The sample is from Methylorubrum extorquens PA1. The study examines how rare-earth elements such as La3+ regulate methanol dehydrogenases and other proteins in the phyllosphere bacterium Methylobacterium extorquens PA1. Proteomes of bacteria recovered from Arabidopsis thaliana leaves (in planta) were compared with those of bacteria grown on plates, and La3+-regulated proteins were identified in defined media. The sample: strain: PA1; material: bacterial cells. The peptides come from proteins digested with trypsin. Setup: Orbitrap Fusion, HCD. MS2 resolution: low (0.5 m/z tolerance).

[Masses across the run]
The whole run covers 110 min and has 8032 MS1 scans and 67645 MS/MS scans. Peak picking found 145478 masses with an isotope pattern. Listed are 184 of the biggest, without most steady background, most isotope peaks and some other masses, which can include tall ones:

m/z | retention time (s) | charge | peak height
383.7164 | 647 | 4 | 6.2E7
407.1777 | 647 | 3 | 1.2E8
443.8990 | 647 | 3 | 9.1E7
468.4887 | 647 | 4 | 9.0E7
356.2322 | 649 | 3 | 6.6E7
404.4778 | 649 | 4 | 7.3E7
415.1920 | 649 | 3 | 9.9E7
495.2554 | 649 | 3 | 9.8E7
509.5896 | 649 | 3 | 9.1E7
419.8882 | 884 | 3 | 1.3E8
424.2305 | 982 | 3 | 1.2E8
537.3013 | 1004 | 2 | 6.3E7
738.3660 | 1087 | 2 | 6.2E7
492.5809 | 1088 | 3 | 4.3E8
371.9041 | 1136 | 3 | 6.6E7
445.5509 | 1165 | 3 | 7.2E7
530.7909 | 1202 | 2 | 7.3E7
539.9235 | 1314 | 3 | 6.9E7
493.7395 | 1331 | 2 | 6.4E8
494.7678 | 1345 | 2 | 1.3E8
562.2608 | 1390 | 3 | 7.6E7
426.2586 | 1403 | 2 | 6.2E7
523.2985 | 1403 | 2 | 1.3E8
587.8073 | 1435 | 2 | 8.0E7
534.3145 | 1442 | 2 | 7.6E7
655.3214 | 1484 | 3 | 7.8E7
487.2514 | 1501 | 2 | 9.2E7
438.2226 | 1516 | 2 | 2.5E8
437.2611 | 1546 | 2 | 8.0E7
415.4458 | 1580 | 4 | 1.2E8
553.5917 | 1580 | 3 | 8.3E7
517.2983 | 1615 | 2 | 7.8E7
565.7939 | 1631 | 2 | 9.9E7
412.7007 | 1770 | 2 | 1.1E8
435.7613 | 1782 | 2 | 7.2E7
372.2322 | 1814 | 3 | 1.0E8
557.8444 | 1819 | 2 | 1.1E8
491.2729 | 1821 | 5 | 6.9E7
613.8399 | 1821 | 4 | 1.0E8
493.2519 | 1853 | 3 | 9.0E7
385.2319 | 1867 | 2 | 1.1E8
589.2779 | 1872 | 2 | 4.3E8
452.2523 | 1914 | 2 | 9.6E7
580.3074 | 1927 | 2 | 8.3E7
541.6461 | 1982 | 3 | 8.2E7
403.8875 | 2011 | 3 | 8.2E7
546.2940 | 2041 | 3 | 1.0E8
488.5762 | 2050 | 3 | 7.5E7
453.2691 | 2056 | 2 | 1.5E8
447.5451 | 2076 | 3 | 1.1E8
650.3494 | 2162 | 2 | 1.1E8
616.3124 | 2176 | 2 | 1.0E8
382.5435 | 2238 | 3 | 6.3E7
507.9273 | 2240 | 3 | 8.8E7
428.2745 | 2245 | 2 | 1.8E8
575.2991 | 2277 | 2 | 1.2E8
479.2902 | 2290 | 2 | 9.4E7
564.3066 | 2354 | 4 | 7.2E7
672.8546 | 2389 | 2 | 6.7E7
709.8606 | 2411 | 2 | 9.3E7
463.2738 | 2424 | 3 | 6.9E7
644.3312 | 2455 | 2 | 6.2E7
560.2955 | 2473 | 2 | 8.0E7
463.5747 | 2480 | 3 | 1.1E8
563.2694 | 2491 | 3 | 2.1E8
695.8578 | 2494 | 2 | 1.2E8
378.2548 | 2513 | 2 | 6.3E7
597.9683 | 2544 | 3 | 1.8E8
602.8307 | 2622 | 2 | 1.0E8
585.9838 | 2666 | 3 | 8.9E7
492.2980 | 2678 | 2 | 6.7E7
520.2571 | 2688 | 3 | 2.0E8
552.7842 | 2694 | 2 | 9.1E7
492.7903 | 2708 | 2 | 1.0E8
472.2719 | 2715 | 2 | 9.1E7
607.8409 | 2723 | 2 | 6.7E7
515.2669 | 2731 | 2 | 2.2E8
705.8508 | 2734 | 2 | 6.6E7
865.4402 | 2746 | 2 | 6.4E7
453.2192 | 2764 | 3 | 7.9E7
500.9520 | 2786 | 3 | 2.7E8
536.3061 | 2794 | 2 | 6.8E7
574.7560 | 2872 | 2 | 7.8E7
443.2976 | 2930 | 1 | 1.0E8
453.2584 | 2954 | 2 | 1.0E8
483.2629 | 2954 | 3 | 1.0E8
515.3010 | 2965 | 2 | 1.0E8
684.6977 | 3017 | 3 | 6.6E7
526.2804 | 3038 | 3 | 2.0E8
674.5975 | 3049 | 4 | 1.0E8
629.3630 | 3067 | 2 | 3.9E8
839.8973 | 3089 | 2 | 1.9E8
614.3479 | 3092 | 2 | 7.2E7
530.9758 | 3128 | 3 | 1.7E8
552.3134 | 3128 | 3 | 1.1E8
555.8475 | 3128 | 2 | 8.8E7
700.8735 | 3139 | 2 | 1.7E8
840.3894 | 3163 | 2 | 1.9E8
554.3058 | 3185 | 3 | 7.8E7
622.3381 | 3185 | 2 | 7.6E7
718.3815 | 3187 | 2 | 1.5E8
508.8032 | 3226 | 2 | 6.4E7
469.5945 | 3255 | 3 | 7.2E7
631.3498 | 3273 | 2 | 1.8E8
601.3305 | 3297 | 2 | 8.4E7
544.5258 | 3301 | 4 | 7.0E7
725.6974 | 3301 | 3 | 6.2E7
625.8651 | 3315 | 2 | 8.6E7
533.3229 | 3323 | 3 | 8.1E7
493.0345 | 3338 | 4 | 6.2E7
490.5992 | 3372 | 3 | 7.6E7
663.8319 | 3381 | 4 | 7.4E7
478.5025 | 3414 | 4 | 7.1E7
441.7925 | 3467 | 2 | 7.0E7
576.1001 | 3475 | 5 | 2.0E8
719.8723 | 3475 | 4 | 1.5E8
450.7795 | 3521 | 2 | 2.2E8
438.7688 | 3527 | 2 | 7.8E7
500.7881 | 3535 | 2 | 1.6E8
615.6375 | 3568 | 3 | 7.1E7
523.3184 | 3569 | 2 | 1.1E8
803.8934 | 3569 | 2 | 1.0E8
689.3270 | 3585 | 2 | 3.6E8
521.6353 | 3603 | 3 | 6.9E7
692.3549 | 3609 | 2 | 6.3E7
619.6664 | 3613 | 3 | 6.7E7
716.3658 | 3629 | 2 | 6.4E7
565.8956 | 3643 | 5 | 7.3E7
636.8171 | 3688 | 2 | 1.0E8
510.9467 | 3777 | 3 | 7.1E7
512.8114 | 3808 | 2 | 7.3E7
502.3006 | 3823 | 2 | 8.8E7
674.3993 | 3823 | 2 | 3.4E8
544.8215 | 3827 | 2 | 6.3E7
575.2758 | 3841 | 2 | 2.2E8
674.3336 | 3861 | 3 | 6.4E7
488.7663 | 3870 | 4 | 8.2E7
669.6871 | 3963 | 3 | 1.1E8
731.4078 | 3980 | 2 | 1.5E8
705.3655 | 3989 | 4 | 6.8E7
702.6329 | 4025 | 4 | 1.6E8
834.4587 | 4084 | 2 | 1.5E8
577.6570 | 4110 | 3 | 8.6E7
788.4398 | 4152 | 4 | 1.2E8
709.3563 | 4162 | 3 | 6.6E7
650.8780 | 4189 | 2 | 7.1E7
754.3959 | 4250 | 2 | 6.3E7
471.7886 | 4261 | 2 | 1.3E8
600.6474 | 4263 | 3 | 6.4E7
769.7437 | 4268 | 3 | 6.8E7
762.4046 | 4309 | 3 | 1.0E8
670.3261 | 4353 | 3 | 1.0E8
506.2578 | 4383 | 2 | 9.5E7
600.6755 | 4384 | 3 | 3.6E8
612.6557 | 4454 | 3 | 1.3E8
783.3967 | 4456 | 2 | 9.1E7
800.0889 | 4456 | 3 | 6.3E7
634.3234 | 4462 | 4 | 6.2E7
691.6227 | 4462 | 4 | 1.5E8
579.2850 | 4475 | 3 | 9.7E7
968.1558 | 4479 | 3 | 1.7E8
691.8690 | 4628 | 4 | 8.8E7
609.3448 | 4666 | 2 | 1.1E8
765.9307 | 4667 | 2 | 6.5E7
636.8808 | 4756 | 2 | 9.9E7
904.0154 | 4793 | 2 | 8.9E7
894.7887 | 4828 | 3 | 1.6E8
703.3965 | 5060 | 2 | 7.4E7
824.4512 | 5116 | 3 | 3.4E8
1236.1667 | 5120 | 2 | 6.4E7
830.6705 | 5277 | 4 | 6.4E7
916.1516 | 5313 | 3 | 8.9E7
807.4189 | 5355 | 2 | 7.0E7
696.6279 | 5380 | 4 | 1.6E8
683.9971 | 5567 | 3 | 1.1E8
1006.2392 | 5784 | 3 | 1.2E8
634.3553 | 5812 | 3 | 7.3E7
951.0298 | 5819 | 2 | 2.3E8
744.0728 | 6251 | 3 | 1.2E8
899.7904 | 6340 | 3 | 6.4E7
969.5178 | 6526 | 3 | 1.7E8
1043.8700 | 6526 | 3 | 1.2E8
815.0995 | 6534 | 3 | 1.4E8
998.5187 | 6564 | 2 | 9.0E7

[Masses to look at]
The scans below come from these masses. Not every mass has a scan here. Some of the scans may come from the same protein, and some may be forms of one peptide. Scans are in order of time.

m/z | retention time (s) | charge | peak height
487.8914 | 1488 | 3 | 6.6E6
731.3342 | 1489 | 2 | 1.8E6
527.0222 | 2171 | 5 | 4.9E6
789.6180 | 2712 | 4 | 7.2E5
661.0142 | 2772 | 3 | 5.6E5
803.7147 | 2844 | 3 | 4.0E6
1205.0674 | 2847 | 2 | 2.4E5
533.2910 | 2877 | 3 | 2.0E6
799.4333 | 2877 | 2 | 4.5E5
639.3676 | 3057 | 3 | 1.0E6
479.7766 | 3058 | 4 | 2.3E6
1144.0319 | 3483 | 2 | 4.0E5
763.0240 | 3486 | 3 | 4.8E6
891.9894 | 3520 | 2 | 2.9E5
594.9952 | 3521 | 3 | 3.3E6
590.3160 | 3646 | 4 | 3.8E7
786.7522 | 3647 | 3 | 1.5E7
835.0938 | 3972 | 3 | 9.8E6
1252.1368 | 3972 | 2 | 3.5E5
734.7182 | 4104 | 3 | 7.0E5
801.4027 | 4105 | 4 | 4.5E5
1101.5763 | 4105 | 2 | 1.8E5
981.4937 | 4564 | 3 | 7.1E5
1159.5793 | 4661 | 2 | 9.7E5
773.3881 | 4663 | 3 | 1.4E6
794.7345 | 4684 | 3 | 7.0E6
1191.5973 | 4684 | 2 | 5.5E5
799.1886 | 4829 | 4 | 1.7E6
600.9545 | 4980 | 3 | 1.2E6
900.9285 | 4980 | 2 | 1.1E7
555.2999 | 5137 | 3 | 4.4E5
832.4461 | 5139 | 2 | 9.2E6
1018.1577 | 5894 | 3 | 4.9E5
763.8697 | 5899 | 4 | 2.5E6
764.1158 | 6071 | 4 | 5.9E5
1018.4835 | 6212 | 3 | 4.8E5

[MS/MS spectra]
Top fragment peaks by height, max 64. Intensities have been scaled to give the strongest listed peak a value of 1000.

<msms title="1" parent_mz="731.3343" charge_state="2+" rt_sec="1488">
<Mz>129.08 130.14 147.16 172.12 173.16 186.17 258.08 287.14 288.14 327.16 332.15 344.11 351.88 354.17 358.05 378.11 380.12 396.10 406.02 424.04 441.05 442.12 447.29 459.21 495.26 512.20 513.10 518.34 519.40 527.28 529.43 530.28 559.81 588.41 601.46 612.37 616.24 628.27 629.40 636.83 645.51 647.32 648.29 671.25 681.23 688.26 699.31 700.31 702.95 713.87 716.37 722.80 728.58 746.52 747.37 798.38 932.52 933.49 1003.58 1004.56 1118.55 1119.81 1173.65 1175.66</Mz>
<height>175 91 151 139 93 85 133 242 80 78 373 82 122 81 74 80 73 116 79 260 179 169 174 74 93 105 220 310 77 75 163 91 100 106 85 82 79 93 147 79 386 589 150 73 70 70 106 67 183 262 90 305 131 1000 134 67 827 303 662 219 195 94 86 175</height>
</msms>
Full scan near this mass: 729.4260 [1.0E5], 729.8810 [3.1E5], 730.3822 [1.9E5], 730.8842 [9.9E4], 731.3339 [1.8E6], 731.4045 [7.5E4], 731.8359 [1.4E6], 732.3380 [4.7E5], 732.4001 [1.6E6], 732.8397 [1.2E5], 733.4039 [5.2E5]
Suggested sequence: GDNGDAWVEADGKK (very strong, 99%)
Fragment matches:
y1-H2O+ 129.08
y1+ 147.16
b3+ 287.14
b4-NH3+ 327.16
y3+ 332.15
b4+ 344.11
y4+ 447.29
b5+ 459.21
b6-H2O+ 512.20
b6-NH3+ 513.10
y5+ 518.34
y5+ M+1 519.40
y10++ 559.81
y11++ 588.41
y6-H2O+ 629.40
y12++ 645.51
y6+ 647.32
y6+ M+1 648.29
a7+ 688.26
b7-NH3+ 699.31
y13++ 702.95
b7+ 716.37
precursor-H2O++ 722.80
y7+ 746.52
y7+ M+1 747.37
b8-NH3+ 798.38
y8+ 932.52
y8+ M+1 933.49
y9+ 1003.58
y9+ M+1 1004.56
y10+ 1118.55
y11+ 1175.66

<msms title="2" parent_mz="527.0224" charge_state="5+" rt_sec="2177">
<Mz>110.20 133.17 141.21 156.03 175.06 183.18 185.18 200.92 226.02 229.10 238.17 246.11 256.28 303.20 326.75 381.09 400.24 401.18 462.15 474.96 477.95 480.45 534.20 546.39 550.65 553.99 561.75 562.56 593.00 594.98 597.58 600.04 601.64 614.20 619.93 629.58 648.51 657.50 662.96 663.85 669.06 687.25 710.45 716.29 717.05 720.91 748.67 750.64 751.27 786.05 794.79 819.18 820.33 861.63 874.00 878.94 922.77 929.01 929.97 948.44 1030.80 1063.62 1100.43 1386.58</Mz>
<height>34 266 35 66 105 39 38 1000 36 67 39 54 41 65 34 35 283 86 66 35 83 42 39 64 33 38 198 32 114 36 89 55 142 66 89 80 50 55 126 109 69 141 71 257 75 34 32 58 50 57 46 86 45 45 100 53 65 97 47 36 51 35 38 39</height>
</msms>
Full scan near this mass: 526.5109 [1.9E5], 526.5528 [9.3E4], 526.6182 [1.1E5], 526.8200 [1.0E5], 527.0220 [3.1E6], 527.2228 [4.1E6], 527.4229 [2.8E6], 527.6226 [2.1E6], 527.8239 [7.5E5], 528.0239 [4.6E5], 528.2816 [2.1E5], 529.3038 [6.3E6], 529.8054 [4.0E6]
Suggested sequence: not identified

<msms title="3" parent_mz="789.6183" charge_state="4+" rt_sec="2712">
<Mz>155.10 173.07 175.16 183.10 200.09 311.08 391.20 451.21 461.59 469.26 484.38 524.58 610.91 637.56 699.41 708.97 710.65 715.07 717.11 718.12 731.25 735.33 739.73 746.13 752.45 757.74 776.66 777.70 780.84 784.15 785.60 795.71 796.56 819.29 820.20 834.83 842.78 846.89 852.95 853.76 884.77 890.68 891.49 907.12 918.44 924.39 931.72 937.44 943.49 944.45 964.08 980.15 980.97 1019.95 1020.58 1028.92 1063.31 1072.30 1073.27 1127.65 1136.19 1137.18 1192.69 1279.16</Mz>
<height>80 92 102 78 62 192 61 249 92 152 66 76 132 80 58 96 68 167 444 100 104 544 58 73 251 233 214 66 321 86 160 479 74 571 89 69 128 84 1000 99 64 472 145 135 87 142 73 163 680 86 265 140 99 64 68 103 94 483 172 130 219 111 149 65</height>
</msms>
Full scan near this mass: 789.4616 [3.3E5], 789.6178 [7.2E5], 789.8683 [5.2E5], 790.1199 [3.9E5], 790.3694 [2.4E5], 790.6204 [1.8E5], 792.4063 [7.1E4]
Suggested sequence: EAQGTLTALQSENENHPDIADRASSETDR (very strong, 99%)
Fragment matches:
a2+ 173.07
y1+ 175.16
b2-H2O+ 183.10
b3-H2O+ 311.08
y3+ 391.20
b5-H2O+ 469.26
y11++ 610.91
y19+++ 715.07
y13++ 717.11
y20+++ 757.74
y21+++ 795.71
y22+++ 819.29
y15++ 842.78
y23+++ 852.95
y24+++ 890.68
y16++ 907.12
y25+++ 924.39
y26+++ 943.49
y17++ 964.08
y18++ 1028.92
y19++ 1072.30
y20++ 1136.19
y21++ 1192.69

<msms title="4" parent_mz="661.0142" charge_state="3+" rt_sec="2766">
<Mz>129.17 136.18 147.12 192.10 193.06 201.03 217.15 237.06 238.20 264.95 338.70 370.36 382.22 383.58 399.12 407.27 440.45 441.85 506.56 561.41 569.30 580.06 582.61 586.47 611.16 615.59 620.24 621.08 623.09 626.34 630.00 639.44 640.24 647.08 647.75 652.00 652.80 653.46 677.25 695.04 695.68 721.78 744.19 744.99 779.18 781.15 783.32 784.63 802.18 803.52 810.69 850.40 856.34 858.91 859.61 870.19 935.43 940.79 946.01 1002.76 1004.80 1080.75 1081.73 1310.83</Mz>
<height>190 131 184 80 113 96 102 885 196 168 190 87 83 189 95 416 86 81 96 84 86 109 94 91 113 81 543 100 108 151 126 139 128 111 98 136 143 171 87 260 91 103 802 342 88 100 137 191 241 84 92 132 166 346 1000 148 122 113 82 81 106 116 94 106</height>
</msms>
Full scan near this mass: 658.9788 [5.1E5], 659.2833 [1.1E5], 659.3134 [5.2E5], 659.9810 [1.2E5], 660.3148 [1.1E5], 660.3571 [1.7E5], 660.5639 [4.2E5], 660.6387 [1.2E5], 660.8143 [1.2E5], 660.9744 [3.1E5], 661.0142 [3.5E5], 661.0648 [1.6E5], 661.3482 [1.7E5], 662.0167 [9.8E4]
Suggested sequence: TYDDPLTQKDKGLVPYK (very strong, 99%)
Fragment matches:
y1-H2O+ 129.17
imm Y 136.18
y1+ 147.12
a2+ 237.06
b2+ 264.95
y6++ 338.70
y3+ 407.27
b11++ 653.46
y12++ 695.68
y13++ 744.19
y15++ 858.91
y16++ 940.79

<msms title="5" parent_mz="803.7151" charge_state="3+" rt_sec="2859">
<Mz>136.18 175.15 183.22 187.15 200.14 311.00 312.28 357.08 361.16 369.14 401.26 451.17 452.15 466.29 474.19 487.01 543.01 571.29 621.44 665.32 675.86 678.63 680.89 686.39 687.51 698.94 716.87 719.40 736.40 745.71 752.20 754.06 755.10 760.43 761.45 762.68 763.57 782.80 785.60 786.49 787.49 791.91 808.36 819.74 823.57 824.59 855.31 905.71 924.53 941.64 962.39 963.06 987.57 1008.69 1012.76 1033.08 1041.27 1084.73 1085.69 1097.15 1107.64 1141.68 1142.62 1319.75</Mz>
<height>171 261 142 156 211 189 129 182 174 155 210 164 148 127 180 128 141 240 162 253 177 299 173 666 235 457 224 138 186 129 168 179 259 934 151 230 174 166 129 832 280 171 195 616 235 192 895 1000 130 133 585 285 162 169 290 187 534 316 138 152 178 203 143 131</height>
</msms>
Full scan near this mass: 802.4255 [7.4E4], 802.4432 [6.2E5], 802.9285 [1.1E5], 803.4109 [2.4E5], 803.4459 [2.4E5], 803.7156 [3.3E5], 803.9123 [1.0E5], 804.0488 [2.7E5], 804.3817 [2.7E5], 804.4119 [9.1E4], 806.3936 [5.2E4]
Compared with scan 3, this peptide measures about 746.32 Da lighter. The peaks in common include that scan's y1+. Shifted by that mass, divided by the ion's charge: scan 3's y19++ to 698.94 (y12++ here), y21++ to 819.74 (y14++ here).
Suggested sequence: EAQGTLTALQSENENHPDIADR (very strong, 99%)
Fragment matches:
y1+ 175.15
y3+ 361.16
b4-NH3+ 369.14
y4+ 474.19
y5-H2O+ 571.29
y6+ 686.39
y6+ M+1 687.51
y12++ 698.94
y14++ 819.74
y7+ 823.57
y15++ 855.31
y16++ 905.71
y17++ 962.39
y18++ 1012.76
y19++ 1041.27

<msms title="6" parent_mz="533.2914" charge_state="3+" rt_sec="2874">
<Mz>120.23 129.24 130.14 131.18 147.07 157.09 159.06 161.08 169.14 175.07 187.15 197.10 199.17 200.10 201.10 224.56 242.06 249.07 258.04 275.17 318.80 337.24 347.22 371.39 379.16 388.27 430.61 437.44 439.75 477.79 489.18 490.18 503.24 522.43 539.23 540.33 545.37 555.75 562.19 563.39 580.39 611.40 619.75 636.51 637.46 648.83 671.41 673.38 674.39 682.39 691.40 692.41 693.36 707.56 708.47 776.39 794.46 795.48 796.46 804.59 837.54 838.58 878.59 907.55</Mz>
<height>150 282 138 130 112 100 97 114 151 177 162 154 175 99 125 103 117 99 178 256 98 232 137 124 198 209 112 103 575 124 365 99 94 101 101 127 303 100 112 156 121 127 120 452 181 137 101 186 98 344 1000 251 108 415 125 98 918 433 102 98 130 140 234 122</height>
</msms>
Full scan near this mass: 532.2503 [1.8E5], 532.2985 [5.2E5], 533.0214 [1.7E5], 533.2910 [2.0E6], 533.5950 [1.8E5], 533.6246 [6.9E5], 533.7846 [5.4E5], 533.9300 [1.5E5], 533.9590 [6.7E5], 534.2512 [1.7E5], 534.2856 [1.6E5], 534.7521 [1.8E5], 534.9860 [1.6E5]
Suggested sequence: KYSPSQISAFTLQK (very strong, 99%)
Fragment matches:
imm F 120.23
y1+ 147.07
y2+ 275.17
b3+ 379.16
y3+ 388.27
y4+ 489.18
y4+ M+1 490.18
b5-H2O+ 545.37
y10++ 562.19
b5+ 563.39
y5+ 636.51
y5+ M+1 637.46
b6-H2O+ 673.38
b6-H2O+ M+1 674.39
b6+ 691.40
b6+ M+1 692.41
y6+ 707.56
y6+ M+1 708.47
y7+ 794.46
y7+ M+1 795.48
b7+ 804.59
y8+ 907.55

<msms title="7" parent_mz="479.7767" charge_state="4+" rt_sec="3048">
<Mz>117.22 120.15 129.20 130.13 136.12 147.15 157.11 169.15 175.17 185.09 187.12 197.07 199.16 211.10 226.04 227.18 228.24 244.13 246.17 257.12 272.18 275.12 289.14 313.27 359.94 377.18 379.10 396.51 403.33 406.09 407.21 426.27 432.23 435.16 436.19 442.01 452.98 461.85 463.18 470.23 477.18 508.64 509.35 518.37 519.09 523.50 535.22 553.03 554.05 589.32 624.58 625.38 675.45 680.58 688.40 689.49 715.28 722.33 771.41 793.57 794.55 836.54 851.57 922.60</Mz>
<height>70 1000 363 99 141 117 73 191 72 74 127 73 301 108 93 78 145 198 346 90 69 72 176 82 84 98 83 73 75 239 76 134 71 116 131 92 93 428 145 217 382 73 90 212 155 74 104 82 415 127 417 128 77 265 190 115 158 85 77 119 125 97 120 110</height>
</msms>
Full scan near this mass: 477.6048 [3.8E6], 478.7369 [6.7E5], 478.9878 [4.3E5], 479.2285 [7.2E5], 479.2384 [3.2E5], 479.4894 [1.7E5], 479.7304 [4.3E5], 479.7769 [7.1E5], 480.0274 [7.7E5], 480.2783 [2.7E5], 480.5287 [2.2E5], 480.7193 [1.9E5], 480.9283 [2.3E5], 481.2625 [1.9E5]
Suggested sequence: IINEPTAAALAYGLDKKK (very strong, 99%)
Fragment matches:
y1-H2O+ 129.20
imm Y 136.12
y1+ 147.15
a2+ 199.16
y2-H2O+ 257.12
y2+ 275.12
a3+ 313.27
y3+ 403.33
y7++ 426.27
b9-H2O++ 432.23
y8++ 461.85
b4+ 470.23
y4+ or y9++ 518.37
y10++ 554.05
y11++ 589.32
y12++ 624.58
y13++ 675.45
y6+ 688.40
b7-NH3+ 722.33
y7+ 851.57
y8+ 922.60

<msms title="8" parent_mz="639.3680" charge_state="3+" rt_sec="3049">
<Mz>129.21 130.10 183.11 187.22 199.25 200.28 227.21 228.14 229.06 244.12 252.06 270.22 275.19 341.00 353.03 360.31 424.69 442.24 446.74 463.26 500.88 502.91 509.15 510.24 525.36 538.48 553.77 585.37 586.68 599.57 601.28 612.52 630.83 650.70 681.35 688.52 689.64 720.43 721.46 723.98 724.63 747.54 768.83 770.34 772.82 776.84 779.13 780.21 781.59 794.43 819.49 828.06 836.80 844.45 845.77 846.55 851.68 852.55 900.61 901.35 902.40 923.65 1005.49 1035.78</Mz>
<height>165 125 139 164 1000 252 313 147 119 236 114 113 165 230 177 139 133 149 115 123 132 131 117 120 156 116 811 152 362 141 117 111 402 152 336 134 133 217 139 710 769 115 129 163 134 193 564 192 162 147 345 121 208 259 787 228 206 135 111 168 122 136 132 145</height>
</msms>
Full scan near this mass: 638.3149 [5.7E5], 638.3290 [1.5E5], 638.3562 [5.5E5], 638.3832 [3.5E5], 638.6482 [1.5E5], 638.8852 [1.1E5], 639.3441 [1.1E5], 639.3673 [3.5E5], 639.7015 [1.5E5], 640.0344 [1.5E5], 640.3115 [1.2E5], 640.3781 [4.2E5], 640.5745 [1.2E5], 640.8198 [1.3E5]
The same neutral mass as scan 7, in a different charge state and at about the same time. The peaks in common include that scan's y2+, y6+, y7+ and y10++.
Suggested sequence: IINEPTAAALAYGLDKKK (very strong, 99%)
Fragment matches:
a2+ 199.25
b2+ 227.21
y2+ 275.19
y10++ 553.77
y6+ 688.52
y14++ 723.98
y16++ 845.77
y7+ 851.68
y7+ M+1 852.55
y9+ 1035.78

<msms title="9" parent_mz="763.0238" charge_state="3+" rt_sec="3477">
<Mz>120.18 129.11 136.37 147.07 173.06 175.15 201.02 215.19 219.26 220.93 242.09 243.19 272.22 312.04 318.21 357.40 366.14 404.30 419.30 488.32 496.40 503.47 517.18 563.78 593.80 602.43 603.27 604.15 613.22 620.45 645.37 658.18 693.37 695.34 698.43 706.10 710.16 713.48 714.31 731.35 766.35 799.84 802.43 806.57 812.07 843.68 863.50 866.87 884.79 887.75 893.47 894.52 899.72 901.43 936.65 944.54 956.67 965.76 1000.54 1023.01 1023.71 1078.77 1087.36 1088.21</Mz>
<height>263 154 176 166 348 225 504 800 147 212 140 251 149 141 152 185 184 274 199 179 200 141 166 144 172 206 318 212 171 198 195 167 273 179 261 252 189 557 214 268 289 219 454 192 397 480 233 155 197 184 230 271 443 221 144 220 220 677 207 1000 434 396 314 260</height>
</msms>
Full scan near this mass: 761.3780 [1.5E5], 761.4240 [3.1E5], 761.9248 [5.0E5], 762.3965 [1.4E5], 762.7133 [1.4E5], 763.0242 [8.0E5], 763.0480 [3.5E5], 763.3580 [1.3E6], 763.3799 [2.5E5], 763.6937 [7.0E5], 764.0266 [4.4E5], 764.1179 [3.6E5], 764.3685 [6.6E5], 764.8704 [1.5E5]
Suggested sequence: LEDGSYGFC(cam)EETGEPISLKR (very strong, 99%)
Fragment matches:
imm F 120.18
y1+ 175.15
a2+ 215.19
b2+ 243.19
y6++ 357.40
y4+ 503.47
y12++ 710.16
y6+ 713.48
y6+ M+1 714.31
y14++ 812.07
y8+ 899.72
b17++ 936.65
y17++ 965.76
y9+ 1000.54
y18++ 1023.01
y19++ 1087.36

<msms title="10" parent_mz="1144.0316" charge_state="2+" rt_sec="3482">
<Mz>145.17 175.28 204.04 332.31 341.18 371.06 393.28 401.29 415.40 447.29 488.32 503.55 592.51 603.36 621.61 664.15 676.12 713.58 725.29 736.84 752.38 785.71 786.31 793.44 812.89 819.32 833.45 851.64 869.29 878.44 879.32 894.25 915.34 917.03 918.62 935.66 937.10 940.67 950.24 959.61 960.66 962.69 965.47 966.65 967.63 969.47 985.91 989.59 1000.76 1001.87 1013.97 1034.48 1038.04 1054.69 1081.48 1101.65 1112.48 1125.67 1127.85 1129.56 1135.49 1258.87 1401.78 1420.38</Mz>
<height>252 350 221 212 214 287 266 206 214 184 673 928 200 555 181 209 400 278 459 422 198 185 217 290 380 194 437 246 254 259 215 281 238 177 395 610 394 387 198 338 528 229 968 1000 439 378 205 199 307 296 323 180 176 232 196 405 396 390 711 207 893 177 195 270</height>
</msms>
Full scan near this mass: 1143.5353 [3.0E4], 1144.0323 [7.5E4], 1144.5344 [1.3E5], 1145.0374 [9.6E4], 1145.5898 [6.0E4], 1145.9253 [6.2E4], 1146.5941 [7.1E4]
The same neutral mass as scan 9, in a different charge state and at about the same time. Recurring here: that scan's y1+, y4+, y6+, y9+ and y17++.
Suggested sequence: LEDGSYGFC(cam)EETGEPISLKR (strong, 90%)
Fragment matches:
y1+ 175.28
b4+ 415.40
y4+ 503.55
y6+ 713.58
b8+ 869.29
y16++ 937.10
y17++ 965.47
y9+ 1000.76
y10+ 1129.56
y11+ 1258.87

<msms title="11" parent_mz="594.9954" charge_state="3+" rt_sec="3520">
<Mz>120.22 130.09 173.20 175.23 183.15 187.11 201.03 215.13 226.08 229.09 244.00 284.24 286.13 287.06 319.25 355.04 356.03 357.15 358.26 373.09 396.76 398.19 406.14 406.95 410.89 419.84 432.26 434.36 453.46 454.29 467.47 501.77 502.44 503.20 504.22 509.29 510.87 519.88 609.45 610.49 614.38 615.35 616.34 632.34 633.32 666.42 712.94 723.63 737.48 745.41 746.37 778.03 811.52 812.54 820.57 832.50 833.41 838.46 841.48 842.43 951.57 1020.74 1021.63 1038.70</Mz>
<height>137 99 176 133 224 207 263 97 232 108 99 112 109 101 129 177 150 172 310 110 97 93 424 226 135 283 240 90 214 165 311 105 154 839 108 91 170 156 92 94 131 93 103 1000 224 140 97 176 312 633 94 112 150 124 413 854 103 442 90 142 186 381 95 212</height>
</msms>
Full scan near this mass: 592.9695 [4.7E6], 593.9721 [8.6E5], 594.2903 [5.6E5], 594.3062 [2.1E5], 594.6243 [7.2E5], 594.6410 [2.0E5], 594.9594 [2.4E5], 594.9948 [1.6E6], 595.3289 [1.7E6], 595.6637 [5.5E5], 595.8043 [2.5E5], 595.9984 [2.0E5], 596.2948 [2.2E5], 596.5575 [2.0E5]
Suggested sequence: LDARPIATLSLEAQER (very strong, 99%)
Fragment matches:
y1+ 175.23
b2+ 229.09
b8-H2O++ 410.89
b8++ 419.84
y3+ 432.26
b9-H2O++ 467.47
y4+ 503.20
y4+ M+1 504.22
b10-H2O++ 510.87
b10++ 519.88
y11++ 616.34
y5+ 632.34
y5+ M+1 633.32
b6+ 666.42
b7+ 737.48
y6+ 745.41
y6+ M+1 746.37
y14++ 778.03
y7+ 832.50
y7+ M+1 833.41
b8+ 838.46
b9+ 951.57
b10+ 1038.70

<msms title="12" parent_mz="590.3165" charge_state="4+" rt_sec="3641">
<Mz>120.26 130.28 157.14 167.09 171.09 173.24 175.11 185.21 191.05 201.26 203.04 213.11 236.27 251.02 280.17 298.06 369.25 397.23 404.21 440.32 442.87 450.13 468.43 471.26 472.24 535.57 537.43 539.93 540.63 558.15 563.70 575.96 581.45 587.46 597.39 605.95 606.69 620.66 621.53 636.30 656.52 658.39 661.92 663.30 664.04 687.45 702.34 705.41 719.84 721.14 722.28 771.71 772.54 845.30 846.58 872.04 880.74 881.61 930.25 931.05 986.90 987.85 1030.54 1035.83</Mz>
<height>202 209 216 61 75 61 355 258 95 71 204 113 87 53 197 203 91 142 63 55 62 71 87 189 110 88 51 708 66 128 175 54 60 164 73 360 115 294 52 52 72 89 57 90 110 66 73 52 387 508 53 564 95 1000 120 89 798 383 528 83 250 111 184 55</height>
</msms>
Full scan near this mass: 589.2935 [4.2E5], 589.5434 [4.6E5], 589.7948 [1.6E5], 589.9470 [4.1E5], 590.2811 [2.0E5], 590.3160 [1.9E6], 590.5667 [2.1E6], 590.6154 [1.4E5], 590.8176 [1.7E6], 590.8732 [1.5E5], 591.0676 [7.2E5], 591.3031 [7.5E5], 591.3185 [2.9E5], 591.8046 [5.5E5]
Suggested sequence: TTPSIVAFTDDGERLVGQPAKR (very strong, 99%)
Fragment matches:
imm F 120.26
y1-H2O+ 157.14
y1+ 175.11
b2+ 203.04
y4++ 236.27
y12+++ 442.87
y4+ 471.26
y15+++ 563.70
y16+++ 587.46
y11++ 605.95
y17+++ 620.66
y6+ 656.52
y12++ 663.30
y20+++ 719.84
y13++ 721.14
y14++ 771.71
y15++ 845.30
y16++ or b17++ 880.74
y17++ 930.25
y18++ 986.90
y19++ 1030.54

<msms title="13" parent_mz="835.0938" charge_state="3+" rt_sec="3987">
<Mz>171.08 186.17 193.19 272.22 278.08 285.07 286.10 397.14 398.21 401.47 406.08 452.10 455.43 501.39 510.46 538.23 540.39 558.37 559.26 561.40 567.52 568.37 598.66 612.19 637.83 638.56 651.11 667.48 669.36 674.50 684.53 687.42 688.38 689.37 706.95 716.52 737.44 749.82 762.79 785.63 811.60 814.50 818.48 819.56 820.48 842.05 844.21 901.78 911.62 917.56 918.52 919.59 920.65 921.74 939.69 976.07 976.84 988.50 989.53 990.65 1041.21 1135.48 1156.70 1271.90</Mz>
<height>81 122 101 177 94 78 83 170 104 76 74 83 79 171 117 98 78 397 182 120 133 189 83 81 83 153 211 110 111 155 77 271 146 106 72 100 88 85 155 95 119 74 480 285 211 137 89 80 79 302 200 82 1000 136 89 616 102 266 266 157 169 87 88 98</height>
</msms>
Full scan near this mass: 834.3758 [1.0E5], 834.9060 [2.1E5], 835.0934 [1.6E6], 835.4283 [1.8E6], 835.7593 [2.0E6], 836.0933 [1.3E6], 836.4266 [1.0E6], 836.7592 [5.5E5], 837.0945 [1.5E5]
Suggested sequence: GKVIGIDLGTTNSC(cam)VAVMEGTQPR (very strong, 99%)
Fragment matches:
b2+ 186.17
y2+ 272.22
b5+ 455.43
y4+ 501.39
y5-H2O+ 540.39
y5+ 558.37
y5+ M+1 559.26
b6+ 568.37
y6-H2O+ 669.36
y6+ 687.42
y6+ M+1 688.38
y7+ 818.48
y7+ M+1 819.56
y8+ 917.56
y8+ M+1 918.52
y9+ 988.50

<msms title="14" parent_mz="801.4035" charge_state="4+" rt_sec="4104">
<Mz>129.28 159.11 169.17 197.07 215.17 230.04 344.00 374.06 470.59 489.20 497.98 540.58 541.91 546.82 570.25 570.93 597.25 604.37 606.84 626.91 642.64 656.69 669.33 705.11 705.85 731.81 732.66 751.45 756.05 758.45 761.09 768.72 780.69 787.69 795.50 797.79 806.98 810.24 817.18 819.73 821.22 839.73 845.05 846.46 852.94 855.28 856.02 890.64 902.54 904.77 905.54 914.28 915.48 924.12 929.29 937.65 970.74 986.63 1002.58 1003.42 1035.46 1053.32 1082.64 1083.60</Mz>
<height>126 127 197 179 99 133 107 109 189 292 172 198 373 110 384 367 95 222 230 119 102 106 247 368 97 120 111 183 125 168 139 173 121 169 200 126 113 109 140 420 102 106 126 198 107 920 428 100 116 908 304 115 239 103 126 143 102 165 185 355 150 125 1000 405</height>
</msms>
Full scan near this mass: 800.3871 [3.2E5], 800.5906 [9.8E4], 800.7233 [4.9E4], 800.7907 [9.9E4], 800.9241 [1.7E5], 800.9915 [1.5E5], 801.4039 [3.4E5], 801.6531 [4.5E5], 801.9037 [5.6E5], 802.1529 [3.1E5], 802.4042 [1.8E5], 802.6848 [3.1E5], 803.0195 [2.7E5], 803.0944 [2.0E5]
Suggested sequence: MKETAESHLGQPVTQAVITVPAYFN(deam)DAQR (strong, 90%)
Fragment matches:
y4+ 489.20
y9++ 541.91
y5+ 604.37
b11++ 606.84
b13++ 705.11
y6+ 751.45
b15++ 819.73
b16++ 855.28
b17++ 904.77
y7+ or b8+ 914.28
y9+ 1082.64
y9+ M+1 1083.60

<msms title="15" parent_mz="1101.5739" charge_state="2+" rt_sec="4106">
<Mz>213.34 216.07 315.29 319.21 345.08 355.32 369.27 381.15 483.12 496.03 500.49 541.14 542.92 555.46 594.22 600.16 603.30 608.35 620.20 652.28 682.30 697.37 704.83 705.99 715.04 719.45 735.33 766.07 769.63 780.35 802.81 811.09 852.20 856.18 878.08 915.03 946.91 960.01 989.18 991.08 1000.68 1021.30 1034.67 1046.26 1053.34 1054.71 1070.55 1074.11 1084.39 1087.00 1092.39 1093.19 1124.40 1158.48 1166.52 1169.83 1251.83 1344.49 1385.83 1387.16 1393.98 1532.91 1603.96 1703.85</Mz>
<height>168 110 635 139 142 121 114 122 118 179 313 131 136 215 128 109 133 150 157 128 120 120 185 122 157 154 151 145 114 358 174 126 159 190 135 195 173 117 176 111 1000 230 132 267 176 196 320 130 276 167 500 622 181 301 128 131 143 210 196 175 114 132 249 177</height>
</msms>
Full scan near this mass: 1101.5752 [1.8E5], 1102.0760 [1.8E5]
Suggested sequence: TTPSIVAFTDDGERLVGQPAK (strong, 90%)
Fragment matches:
y3+ 315.29
b4-H2O+ 369.27
y5+ or b5+ 500.49
y15++ or b15++ 802.81
y16++ or b16++ 852.20
y19++ 1000.68
y10+ 1054.71
precursor-H2O++ 1092.39
y11+ 1169.83
y13+ 1385.83
y14+ 1532.91
y15+ or b15+ 1603.96

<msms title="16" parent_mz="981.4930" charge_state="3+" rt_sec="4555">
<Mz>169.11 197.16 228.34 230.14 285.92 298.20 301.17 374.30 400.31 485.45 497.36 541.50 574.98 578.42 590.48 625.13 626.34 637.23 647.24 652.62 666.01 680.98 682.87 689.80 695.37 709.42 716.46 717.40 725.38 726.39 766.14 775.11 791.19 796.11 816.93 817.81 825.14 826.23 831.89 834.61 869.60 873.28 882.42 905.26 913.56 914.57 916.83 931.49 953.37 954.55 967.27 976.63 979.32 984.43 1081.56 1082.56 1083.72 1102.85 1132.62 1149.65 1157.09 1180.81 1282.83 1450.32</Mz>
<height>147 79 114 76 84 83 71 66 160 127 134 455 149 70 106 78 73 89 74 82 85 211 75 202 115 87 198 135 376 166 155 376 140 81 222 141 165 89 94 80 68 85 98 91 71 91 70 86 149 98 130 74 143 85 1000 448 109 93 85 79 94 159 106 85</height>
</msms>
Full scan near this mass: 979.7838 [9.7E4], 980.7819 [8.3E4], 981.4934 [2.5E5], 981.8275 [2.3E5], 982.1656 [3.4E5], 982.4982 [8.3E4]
Against scan 14, this peptide measures about 260.13 Da lighter. Shared peaks include scan 14's y9++. Moved by the same mass, divided by the ion's charge: scan 14's b15++ to 689.80 (b13++ here), b16++ to 725.38 (b14++ here), b17++ to 775.11 (b15++ here).
Suggested sequence: ETAESHLGQPVTQAVITVPAYFNDAQR (strong, 90%)
Fragment matches:
y3+ 374.30
y9++ 541.50
b6-H2O+ 637.23
b13-H2O++ 680.98
b13++ 689.80
b14-H2O++ 716.46
b14++ 725.38
b15-H2O++ 766.14
b15++ 775.11
b16++ 831.89
b17++ 882.42
y7+ 913.56
b18++ 931.49
b9+ 953.37
b9+ M+1 954.55
y8+ 984.43
y9+ 1081.56
y9+ M+1 1082.56
b11-NH3+ 1132.62
b11+ 1149.65
y10+ 1180.81

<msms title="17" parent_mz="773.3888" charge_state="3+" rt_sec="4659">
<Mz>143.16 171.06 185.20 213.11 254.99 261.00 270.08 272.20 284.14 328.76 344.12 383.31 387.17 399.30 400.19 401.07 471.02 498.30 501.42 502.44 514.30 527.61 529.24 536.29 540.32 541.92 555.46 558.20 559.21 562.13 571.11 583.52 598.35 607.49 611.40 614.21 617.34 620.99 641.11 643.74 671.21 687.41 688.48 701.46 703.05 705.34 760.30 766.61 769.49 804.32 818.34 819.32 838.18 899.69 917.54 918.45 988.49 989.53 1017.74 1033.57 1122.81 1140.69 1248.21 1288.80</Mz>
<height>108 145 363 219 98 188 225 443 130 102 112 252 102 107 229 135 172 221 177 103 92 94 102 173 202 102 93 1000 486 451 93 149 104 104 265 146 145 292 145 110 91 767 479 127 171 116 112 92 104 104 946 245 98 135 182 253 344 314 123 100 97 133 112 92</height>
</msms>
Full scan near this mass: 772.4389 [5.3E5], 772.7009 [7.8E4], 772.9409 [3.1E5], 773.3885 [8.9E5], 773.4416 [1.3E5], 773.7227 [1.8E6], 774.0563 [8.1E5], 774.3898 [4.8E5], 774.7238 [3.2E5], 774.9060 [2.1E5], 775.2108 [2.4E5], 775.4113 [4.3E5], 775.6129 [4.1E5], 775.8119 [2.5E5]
Compared with scan 13, the neutral mass is about 185.11 Da lighter. The peaks in common include that scan's y2+, y4+, y5+, y6+, y7+, y8+ and y9+. Shifted by that mass: that scan's b5+ to 270.08 (b3+ here), b6+ to 383.31 (b4+ here).
Suggested sequence: VIGIDLGTTNSC(cam)VAVMEGTQPR (very strong, 99%)
Fragment matches:
a2+ 185.20
b2+ 213.11
b3+ 270.08
y2+ 272.20
b4+ 383.31
y3+ 400.19
b5+ 498.30
y4+ 501.42
b11++ 536.29
y5-H2O+ 540.32
y5+ 558.20
y5+ M+1 559.21
b12-H2O++ 607.49
b6+ 611.40
y6+ 687.41
b14++ 701.46
b8+ 769.49
y7+ 818.34
y7+ M+1 819.32
y8+ 917.54
y9+ 988.49

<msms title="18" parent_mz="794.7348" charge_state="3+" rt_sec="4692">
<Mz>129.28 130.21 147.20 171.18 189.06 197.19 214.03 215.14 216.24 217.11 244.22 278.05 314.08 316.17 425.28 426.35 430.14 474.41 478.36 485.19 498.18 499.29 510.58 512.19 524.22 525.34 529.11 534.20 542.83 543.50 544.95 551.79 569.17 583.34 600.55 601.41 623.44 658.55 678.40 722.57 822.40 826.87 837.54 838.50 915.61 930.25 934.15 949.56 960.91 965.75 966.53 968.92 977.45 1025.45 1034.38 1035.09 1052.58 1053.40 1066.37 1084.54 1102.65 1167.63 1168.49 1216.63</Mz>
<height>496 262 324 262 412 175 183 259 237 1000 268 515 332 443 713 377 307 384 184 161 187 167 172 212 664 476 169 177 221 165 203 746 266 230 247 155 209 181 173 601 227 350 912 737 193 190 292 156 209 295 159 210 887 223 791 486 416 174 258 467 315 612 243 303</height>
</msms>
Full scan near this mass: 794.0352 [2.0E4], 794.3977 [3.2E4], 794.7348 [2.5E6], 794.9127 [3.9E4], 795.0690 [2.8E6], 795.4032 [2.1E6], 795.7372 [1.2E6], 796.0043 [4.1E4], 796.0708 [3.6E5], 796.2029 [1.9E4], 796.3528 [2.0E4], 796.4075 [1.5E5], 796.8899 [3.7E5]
Suggested sequence: TDVNSTIKNEIDSQDVVVFMK (very strong, 99%)
Fragment matches:
y1+ 147.20
a2+ 189.06
b2+ 217.11
y2+ 278.05
b3+ 316.17
y3+ 425.28
b4+ 430.14
y4+ 524.22
b10-H2O++ 542.83
b10++ 551.79
y5+ 623.44
y6+ 722.57
y14++ 826.87
y7+ 837.54
b17++ 930.25
y17++ 977.45
y18++ 1034.38
y9+ 1052.58
y9+ M+1 1053.40
b10+ 1102.65
y10+ 1167.63
y10+ M+1 1168.49

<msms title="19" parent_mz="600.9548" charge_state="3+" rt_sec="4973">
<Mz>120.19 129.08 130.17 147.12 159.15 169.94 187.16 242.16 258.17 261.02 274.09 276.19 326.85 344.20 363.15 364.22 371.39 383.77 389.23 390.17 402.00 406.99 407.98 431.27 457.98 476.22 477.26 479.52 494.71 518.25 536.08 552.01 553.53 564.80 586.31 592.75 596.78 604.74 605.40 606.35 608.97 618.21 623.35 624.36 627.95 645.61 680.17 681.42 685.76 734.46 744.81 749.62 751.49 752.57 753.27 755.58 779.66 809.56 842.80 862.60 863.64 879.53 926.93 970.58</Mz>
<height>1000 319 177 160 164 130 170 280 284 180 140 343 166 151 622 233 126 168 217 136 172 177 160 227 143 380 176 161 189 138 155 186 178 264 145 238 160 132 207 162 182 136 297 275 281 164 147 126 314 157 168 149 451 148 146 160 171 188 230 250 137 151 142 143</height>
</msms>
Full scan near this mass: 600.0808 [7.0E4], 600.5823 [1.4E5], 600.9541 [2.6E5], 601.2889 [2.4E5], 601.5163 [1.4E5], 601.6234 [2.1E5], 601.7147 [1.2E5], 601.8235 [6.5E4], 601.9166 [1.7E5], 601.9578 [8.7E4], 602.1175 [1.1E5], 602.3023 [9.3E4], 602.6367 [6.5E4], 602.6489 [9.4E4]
Suggested sequence: EMFQSGELQQFLSEK (very strong, 99%)
Fragment matches:
imm F 120.19
y1-H2O+ 129.08
y1+ 147.12
y2-H2O+ 258.17
b2+ 261.02
y2+ 276.19
y3+ 363.15
y4+ 476.22
b4-H2O+ 518.25
y5-H2O+ or b5-H2O+ 605.40
y5+ or b5+ 623.35
b6+ 680.17
y6+ 751.49
y6+ M+1 752.57
y7+ 879.53

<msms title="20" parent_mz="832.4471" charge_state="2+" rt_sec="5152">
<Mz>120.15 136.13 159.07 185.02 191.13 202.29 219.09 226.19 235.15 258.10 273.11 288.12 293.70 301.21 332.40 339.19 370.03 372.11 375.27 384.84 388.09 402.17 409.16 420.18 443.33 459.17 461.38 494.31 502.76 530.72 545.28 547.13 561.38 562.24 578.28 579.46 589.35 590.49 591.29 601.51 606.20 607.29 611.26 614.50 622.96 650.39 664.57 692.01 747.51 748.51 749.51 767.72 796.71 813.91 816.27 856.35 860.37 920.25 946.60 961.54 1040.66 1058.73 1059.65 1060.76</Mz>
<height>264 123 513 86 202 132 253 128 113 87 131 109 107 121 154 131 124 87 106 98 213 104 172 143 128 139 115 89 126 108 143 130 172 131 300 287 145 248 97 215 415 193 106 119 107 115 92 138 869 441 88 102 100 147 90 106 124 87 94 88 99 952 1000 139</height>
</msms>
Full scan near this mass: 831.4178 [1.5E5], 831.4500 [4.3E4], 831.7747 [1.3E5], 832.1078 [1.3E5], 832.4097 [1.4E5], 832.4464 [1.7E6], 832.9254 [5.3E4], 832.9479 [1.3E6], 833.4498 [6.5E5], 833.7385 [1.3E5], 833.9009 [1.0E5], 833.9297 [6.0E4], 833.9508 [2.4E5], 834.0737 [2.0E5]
Suggested sequence: AFSNWPTIPQIYVK (very strong, 99%)
Fragment matches:
imm F 120.15
imm Y 136.13
imm W 159.07
a2+ 191.13
b2+ 219.09
b3-H2O+ 288.12
b4-H2O+ 402.17
y3+ 409.16
b4+ 420.18
a5+ 578.28
b5-NH3+ 589.35
b5+ 606.20
b5+ M+1 607.29
y10++ 622.96
y5+ 650.39
y6+ 747.51
y6+ M+1 748.51
y7+ 860.37
y8+ 961.54
y9+ 1058.73

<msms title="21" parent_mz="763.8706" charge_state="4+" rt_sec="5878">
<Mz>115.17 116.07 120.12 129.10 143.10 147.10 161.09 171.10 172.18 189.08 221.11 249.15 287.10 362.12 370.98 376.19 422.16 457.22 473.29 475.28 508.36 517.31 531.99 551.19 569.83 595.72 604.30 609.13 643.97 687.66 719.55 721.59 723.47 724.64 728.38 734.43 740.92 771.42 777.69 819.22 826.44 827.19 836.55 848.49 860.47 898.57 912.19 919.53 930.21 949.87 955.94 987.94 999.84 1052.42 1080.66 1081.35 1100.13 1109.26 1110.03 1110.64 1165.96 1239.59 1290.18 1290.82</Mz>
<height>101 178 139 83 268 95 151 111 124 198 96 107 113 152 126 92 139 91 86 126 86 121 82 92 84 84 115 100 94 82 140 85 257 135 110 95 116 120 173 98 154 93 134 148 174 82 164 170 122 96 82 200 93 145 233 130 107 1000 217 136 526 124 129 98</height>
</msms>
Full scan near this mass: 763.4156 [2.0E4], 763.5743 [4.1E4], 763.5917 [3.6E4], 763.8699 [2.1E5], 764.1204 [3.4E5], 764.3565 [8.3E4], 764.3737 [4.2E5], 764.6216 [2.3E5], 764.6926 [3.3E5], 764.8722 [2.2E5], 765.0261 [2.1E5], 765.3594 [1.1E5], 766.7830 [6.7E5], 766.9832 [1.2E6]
Suggested sequence: STNGDTFLGGEDFDNRVVEYLTAEFKK (very strong, 99%)
Fragment matches:
imm F 120.12
y1+ 147.10
a2+ 161.09
b2-H2O+ 171.10
b2+ 189.08
y3+ 422.16
b5-H2O+ 457.22
b5+ 475.28
y4+ 551.19
y5-H2O+ 604.30
y6+ 723.47
y6+ M+1 724.64
y7+ 836.55
y22+++ 860.47
y15++ 930.21
y16++ 987.94
y17++ 1052.42
y18++ 1080.66
b20-H2O++ or y19-H2O++ 1100.13
y19++ or b20++ 1109.26
y9-H2O+ 1110.64
y20++ or b21++ 1165.96
y21++ 1239.59

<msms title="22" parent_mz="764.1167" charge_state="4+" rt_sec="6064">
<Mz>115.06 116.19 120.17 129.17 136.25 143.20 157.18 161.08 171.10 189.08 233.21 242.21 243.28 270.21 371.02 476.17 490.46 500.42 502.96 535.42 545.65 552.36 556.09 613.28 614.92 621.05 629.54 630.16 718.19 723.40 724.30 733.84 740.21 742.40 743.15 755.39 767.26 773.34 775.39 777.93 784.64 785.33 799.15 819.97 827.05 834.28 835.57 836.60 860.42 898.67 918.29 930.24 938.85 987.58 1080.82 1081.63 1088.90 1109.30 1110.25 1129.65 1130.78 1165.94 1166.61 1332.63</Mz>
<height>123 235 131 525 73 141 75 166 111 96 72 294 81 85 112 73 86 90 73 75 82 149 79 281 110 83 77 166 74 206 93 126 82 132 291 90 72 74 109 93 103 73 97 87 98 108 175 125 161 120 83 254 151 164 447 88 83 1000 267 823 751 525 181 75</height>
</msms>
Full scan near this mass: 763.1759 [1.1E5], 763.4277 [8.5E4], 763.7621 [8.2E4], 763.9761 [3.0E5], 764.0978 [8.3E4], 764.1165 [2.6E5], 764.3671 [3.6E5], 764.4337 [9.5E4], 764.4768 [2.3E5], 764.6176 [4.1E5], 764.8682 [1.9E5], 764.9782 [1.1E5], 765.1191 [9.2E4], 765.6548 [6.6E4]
Against scan 21, this peptide measures about 0.98 Da heavier. Shared peaks include that scan's b2+, y6+, y15++, y16++, y18++ and y22+++.
Suggested sequence: STN(deam)GDTFLGGEDFDNRVVEYLTAEFKK (weak, 55%); or something unlisted (weak, 45%)
Fragment matches:
imm F 120.17
y1-H2O+ 129.17
imm Y 136.25
a2+ 161.08
b2-H2O+ 171.10
b2+ 189.08
b5+ 476.17
y8++ 500.42
y6+ 723.40
y13++ 799.15
y22+++ 860.42
y23+++ 898.67
y15++ 930.24
y16++ 987.58
y18++ 1080.82
y19++ 1109.30
b21++ or y20++ 1165.94

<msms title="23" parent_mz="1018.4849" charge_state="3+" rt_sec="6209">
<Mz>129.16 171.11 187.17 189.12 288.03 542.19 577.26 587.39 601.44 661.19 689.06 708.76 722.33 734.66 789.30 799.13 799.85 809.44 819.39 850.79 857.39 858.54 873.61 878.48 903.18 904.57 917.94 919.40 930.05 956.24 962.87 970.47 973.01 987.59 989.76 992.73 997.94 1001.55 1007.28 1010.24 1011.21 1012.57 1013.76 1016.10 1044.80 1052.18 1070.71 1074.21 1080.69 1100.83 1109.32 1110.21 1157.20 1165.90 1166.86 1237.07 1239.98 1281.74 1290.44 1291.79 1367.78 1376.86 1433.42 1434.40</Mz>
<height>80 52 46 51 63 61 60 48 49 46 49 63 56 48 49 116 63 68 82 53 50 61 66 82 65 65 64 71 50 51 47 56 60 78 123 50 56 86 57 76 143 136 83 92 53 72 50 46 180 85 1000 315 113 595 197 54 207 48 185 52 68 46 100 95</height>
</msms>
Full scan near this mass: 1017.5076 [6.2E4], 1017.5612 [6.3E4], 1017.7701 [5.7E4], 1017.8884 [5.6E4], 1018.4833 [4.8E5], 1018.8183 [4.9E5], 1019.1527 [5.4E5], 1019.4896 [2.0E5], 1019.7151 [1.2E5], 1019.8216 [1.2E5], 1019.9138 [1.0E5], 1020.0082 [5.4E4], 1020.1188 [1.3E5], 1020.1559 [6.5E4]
Compared with scan 21, this peptide measures about 0.98 Da heavier. Recurring here: scan 21's b2+, y15++, y16++, y17++ and y18++.
Suggested sequence: STN(deam)GDTFLGGEDFDNRVVEYLTAEFKK (moderate, 65%); or STNGDTFLGGEDFDN(deam)RVVEYLTAEFKK (very weak, 10%); or something unlisted (very weak, 25%)
The site of the modification is ambiguous.
Fragment matches (top candidate):
b2-H2O+ 171.11
b2+ 189.12
b6+ 577.26
y13++ 799.13
b8-H2O+ or y7-NH3+ 819.39
y15++ 930.05
y16++ 987.59
y26+++ 989.76
precursor-H2O+++ 1012.57
y17++ 1052.18
y18++ 1080.69
y19++ 1109.32
b21-H2O++ or y20-NH3++ 1157.20
y20++ or b21++ 1165.90
y25++ 1433.42

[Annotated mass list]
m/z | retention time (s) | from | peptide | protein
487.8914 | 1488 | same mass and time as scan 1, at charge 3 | GDNGDAWVEADGKK | dnaK
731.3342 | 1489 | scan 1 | GDNGDAWVEADGKK | dnaK
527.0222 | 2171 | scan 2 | not assigned | -
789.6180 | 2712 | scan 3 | EAQGTLTALQSENENHPDIADRASSETDR | dksA
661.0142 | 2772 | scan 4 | TYDDPLTQKDKGLVPYK | dnaK
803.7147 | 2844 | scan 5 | EAQGTLTALQSENENHPDIADR | dksA
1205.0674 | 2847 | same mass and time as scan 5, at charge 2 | EAQGTLTALQSENENHPDIADR | dksA
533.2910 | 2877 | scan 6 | KYSPSQISAFTLQK | dnaK
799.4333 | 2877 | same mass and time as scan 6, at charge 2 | KYSPSQISAFTLQK | dnaK
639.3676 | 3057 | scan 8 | IINEPTAAALAYGLDKKK | dnaK
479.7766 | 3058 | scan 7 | IINEPTAAALAYGLDKKK | dnaK
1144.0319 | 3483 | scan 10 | LEDGSYGFC(cam)EETGEPISLKR | dksA
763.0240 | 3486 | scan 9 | LEDGSYGFC(cam)EETGEPISLKR | dksA
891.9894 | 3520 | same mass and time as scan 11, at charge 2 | LDARPIATLSLEAQER | dksA
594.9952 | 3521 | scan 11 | LDARPIATLSLEAQER | dksA
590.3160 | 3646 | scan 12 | TTPSIVAFTDDGERLVGQPAKR | dnaK
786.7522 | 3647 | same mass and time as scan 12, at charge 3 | TTPSIVAFTDDGERLVGQPAKR | dnaK
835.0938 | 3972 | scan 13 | GKVIGIDLGTTNSC(cam)VAVMEGTQPR | dnaK
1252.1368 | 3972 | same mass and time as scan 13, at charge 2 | GKVIGIDLGTTNSC(cam)VAVMEGTQPR | dnaK
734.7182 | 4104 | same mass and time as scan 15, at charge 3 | TTPSIVAFTDDGERLVGQPAK | dnaK
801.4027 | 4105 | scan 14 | MKETAESHLGQPVTQAVITVPAYFN(deam)DAQR | dnaK
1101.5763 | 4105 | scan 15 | TTPSIVAFTDDGERLVGQPAK | dnaK
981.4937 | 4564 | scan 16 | ETAESHLGQPVTQAVITVPAYFNDAQR | dnaK
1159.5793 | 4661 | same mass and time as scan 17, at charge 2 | VIGIDLGTTNSC(cam)VAVMEGTQPR | dnaK
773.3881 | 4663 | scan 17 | VIGIDLGTTNSC(cam)VAVMEGTQPR | dnaK
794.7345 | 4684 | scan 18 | TDVNSTIKNEIDSQDVVVFMK | grxD
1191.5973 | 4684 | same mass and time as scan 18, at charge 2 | TDVNSTIKNEIDSQDVVVFMK | grxD
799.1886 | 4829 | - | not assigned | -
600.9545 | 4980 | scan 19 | EMFQSGELQQFLSEK | grxD
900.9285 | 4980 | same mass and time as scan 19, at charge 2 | EMFQSGELQQFLSEK | grxD
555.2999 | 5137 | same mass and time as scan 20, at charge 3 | AFSNWPTIPQIYVK | grxD
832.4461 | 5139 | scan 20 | AFSNWPTIPQIYVK | grxD
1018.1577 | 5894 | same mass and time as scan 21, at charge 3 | STNGDTFLGGEDFDNRVVEYLTAEFKK | dnaK
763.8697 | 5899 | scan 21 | STNGDTFLGGEDFDNRVVEYLTAEFKK | dnaK
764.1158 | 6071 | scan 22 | STN(deam)GDTFLGGEDFDNRVVEYLTAEFKK (uncertain) | dnaK, if the peptide is right
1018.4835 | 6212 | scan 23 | STN(deam)GDTFLGGEDFDNRVVEYLTAEFKK (uncertain) | dnaK, if the peptide is right

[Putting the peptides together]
- Scans 1, 4, 6, 7, 8, 12, 13, 14, 15, 16, 17 and 21: 11 peptides of Chaperone protein DnaK (dnaK, A9W6R7, Methylorubrum extorquens). These scans cover residues 2-25, 35-56, 76-92, 96-151, 168-185 and 215-241 of its 639 residues. Scans 22 and 23 may belong here too.
- Scans 3, 5, 9, 10 and 11: 4 peptides of RNA polymerase-binding transcription factor DksA (dksA, A0A1S1P8R3, Methylorubrum extorquens). These scans cover residues 41-69 and 93-128 of its 139 residues.
- Scans 18, 19 and 20: 3 peptides of Glutaredoxin (grxD, A0A1P8QLX2, Methylorubrum extorquens). These scans cover residues 2-22, 64-77 and 89-103 of its 111 residues.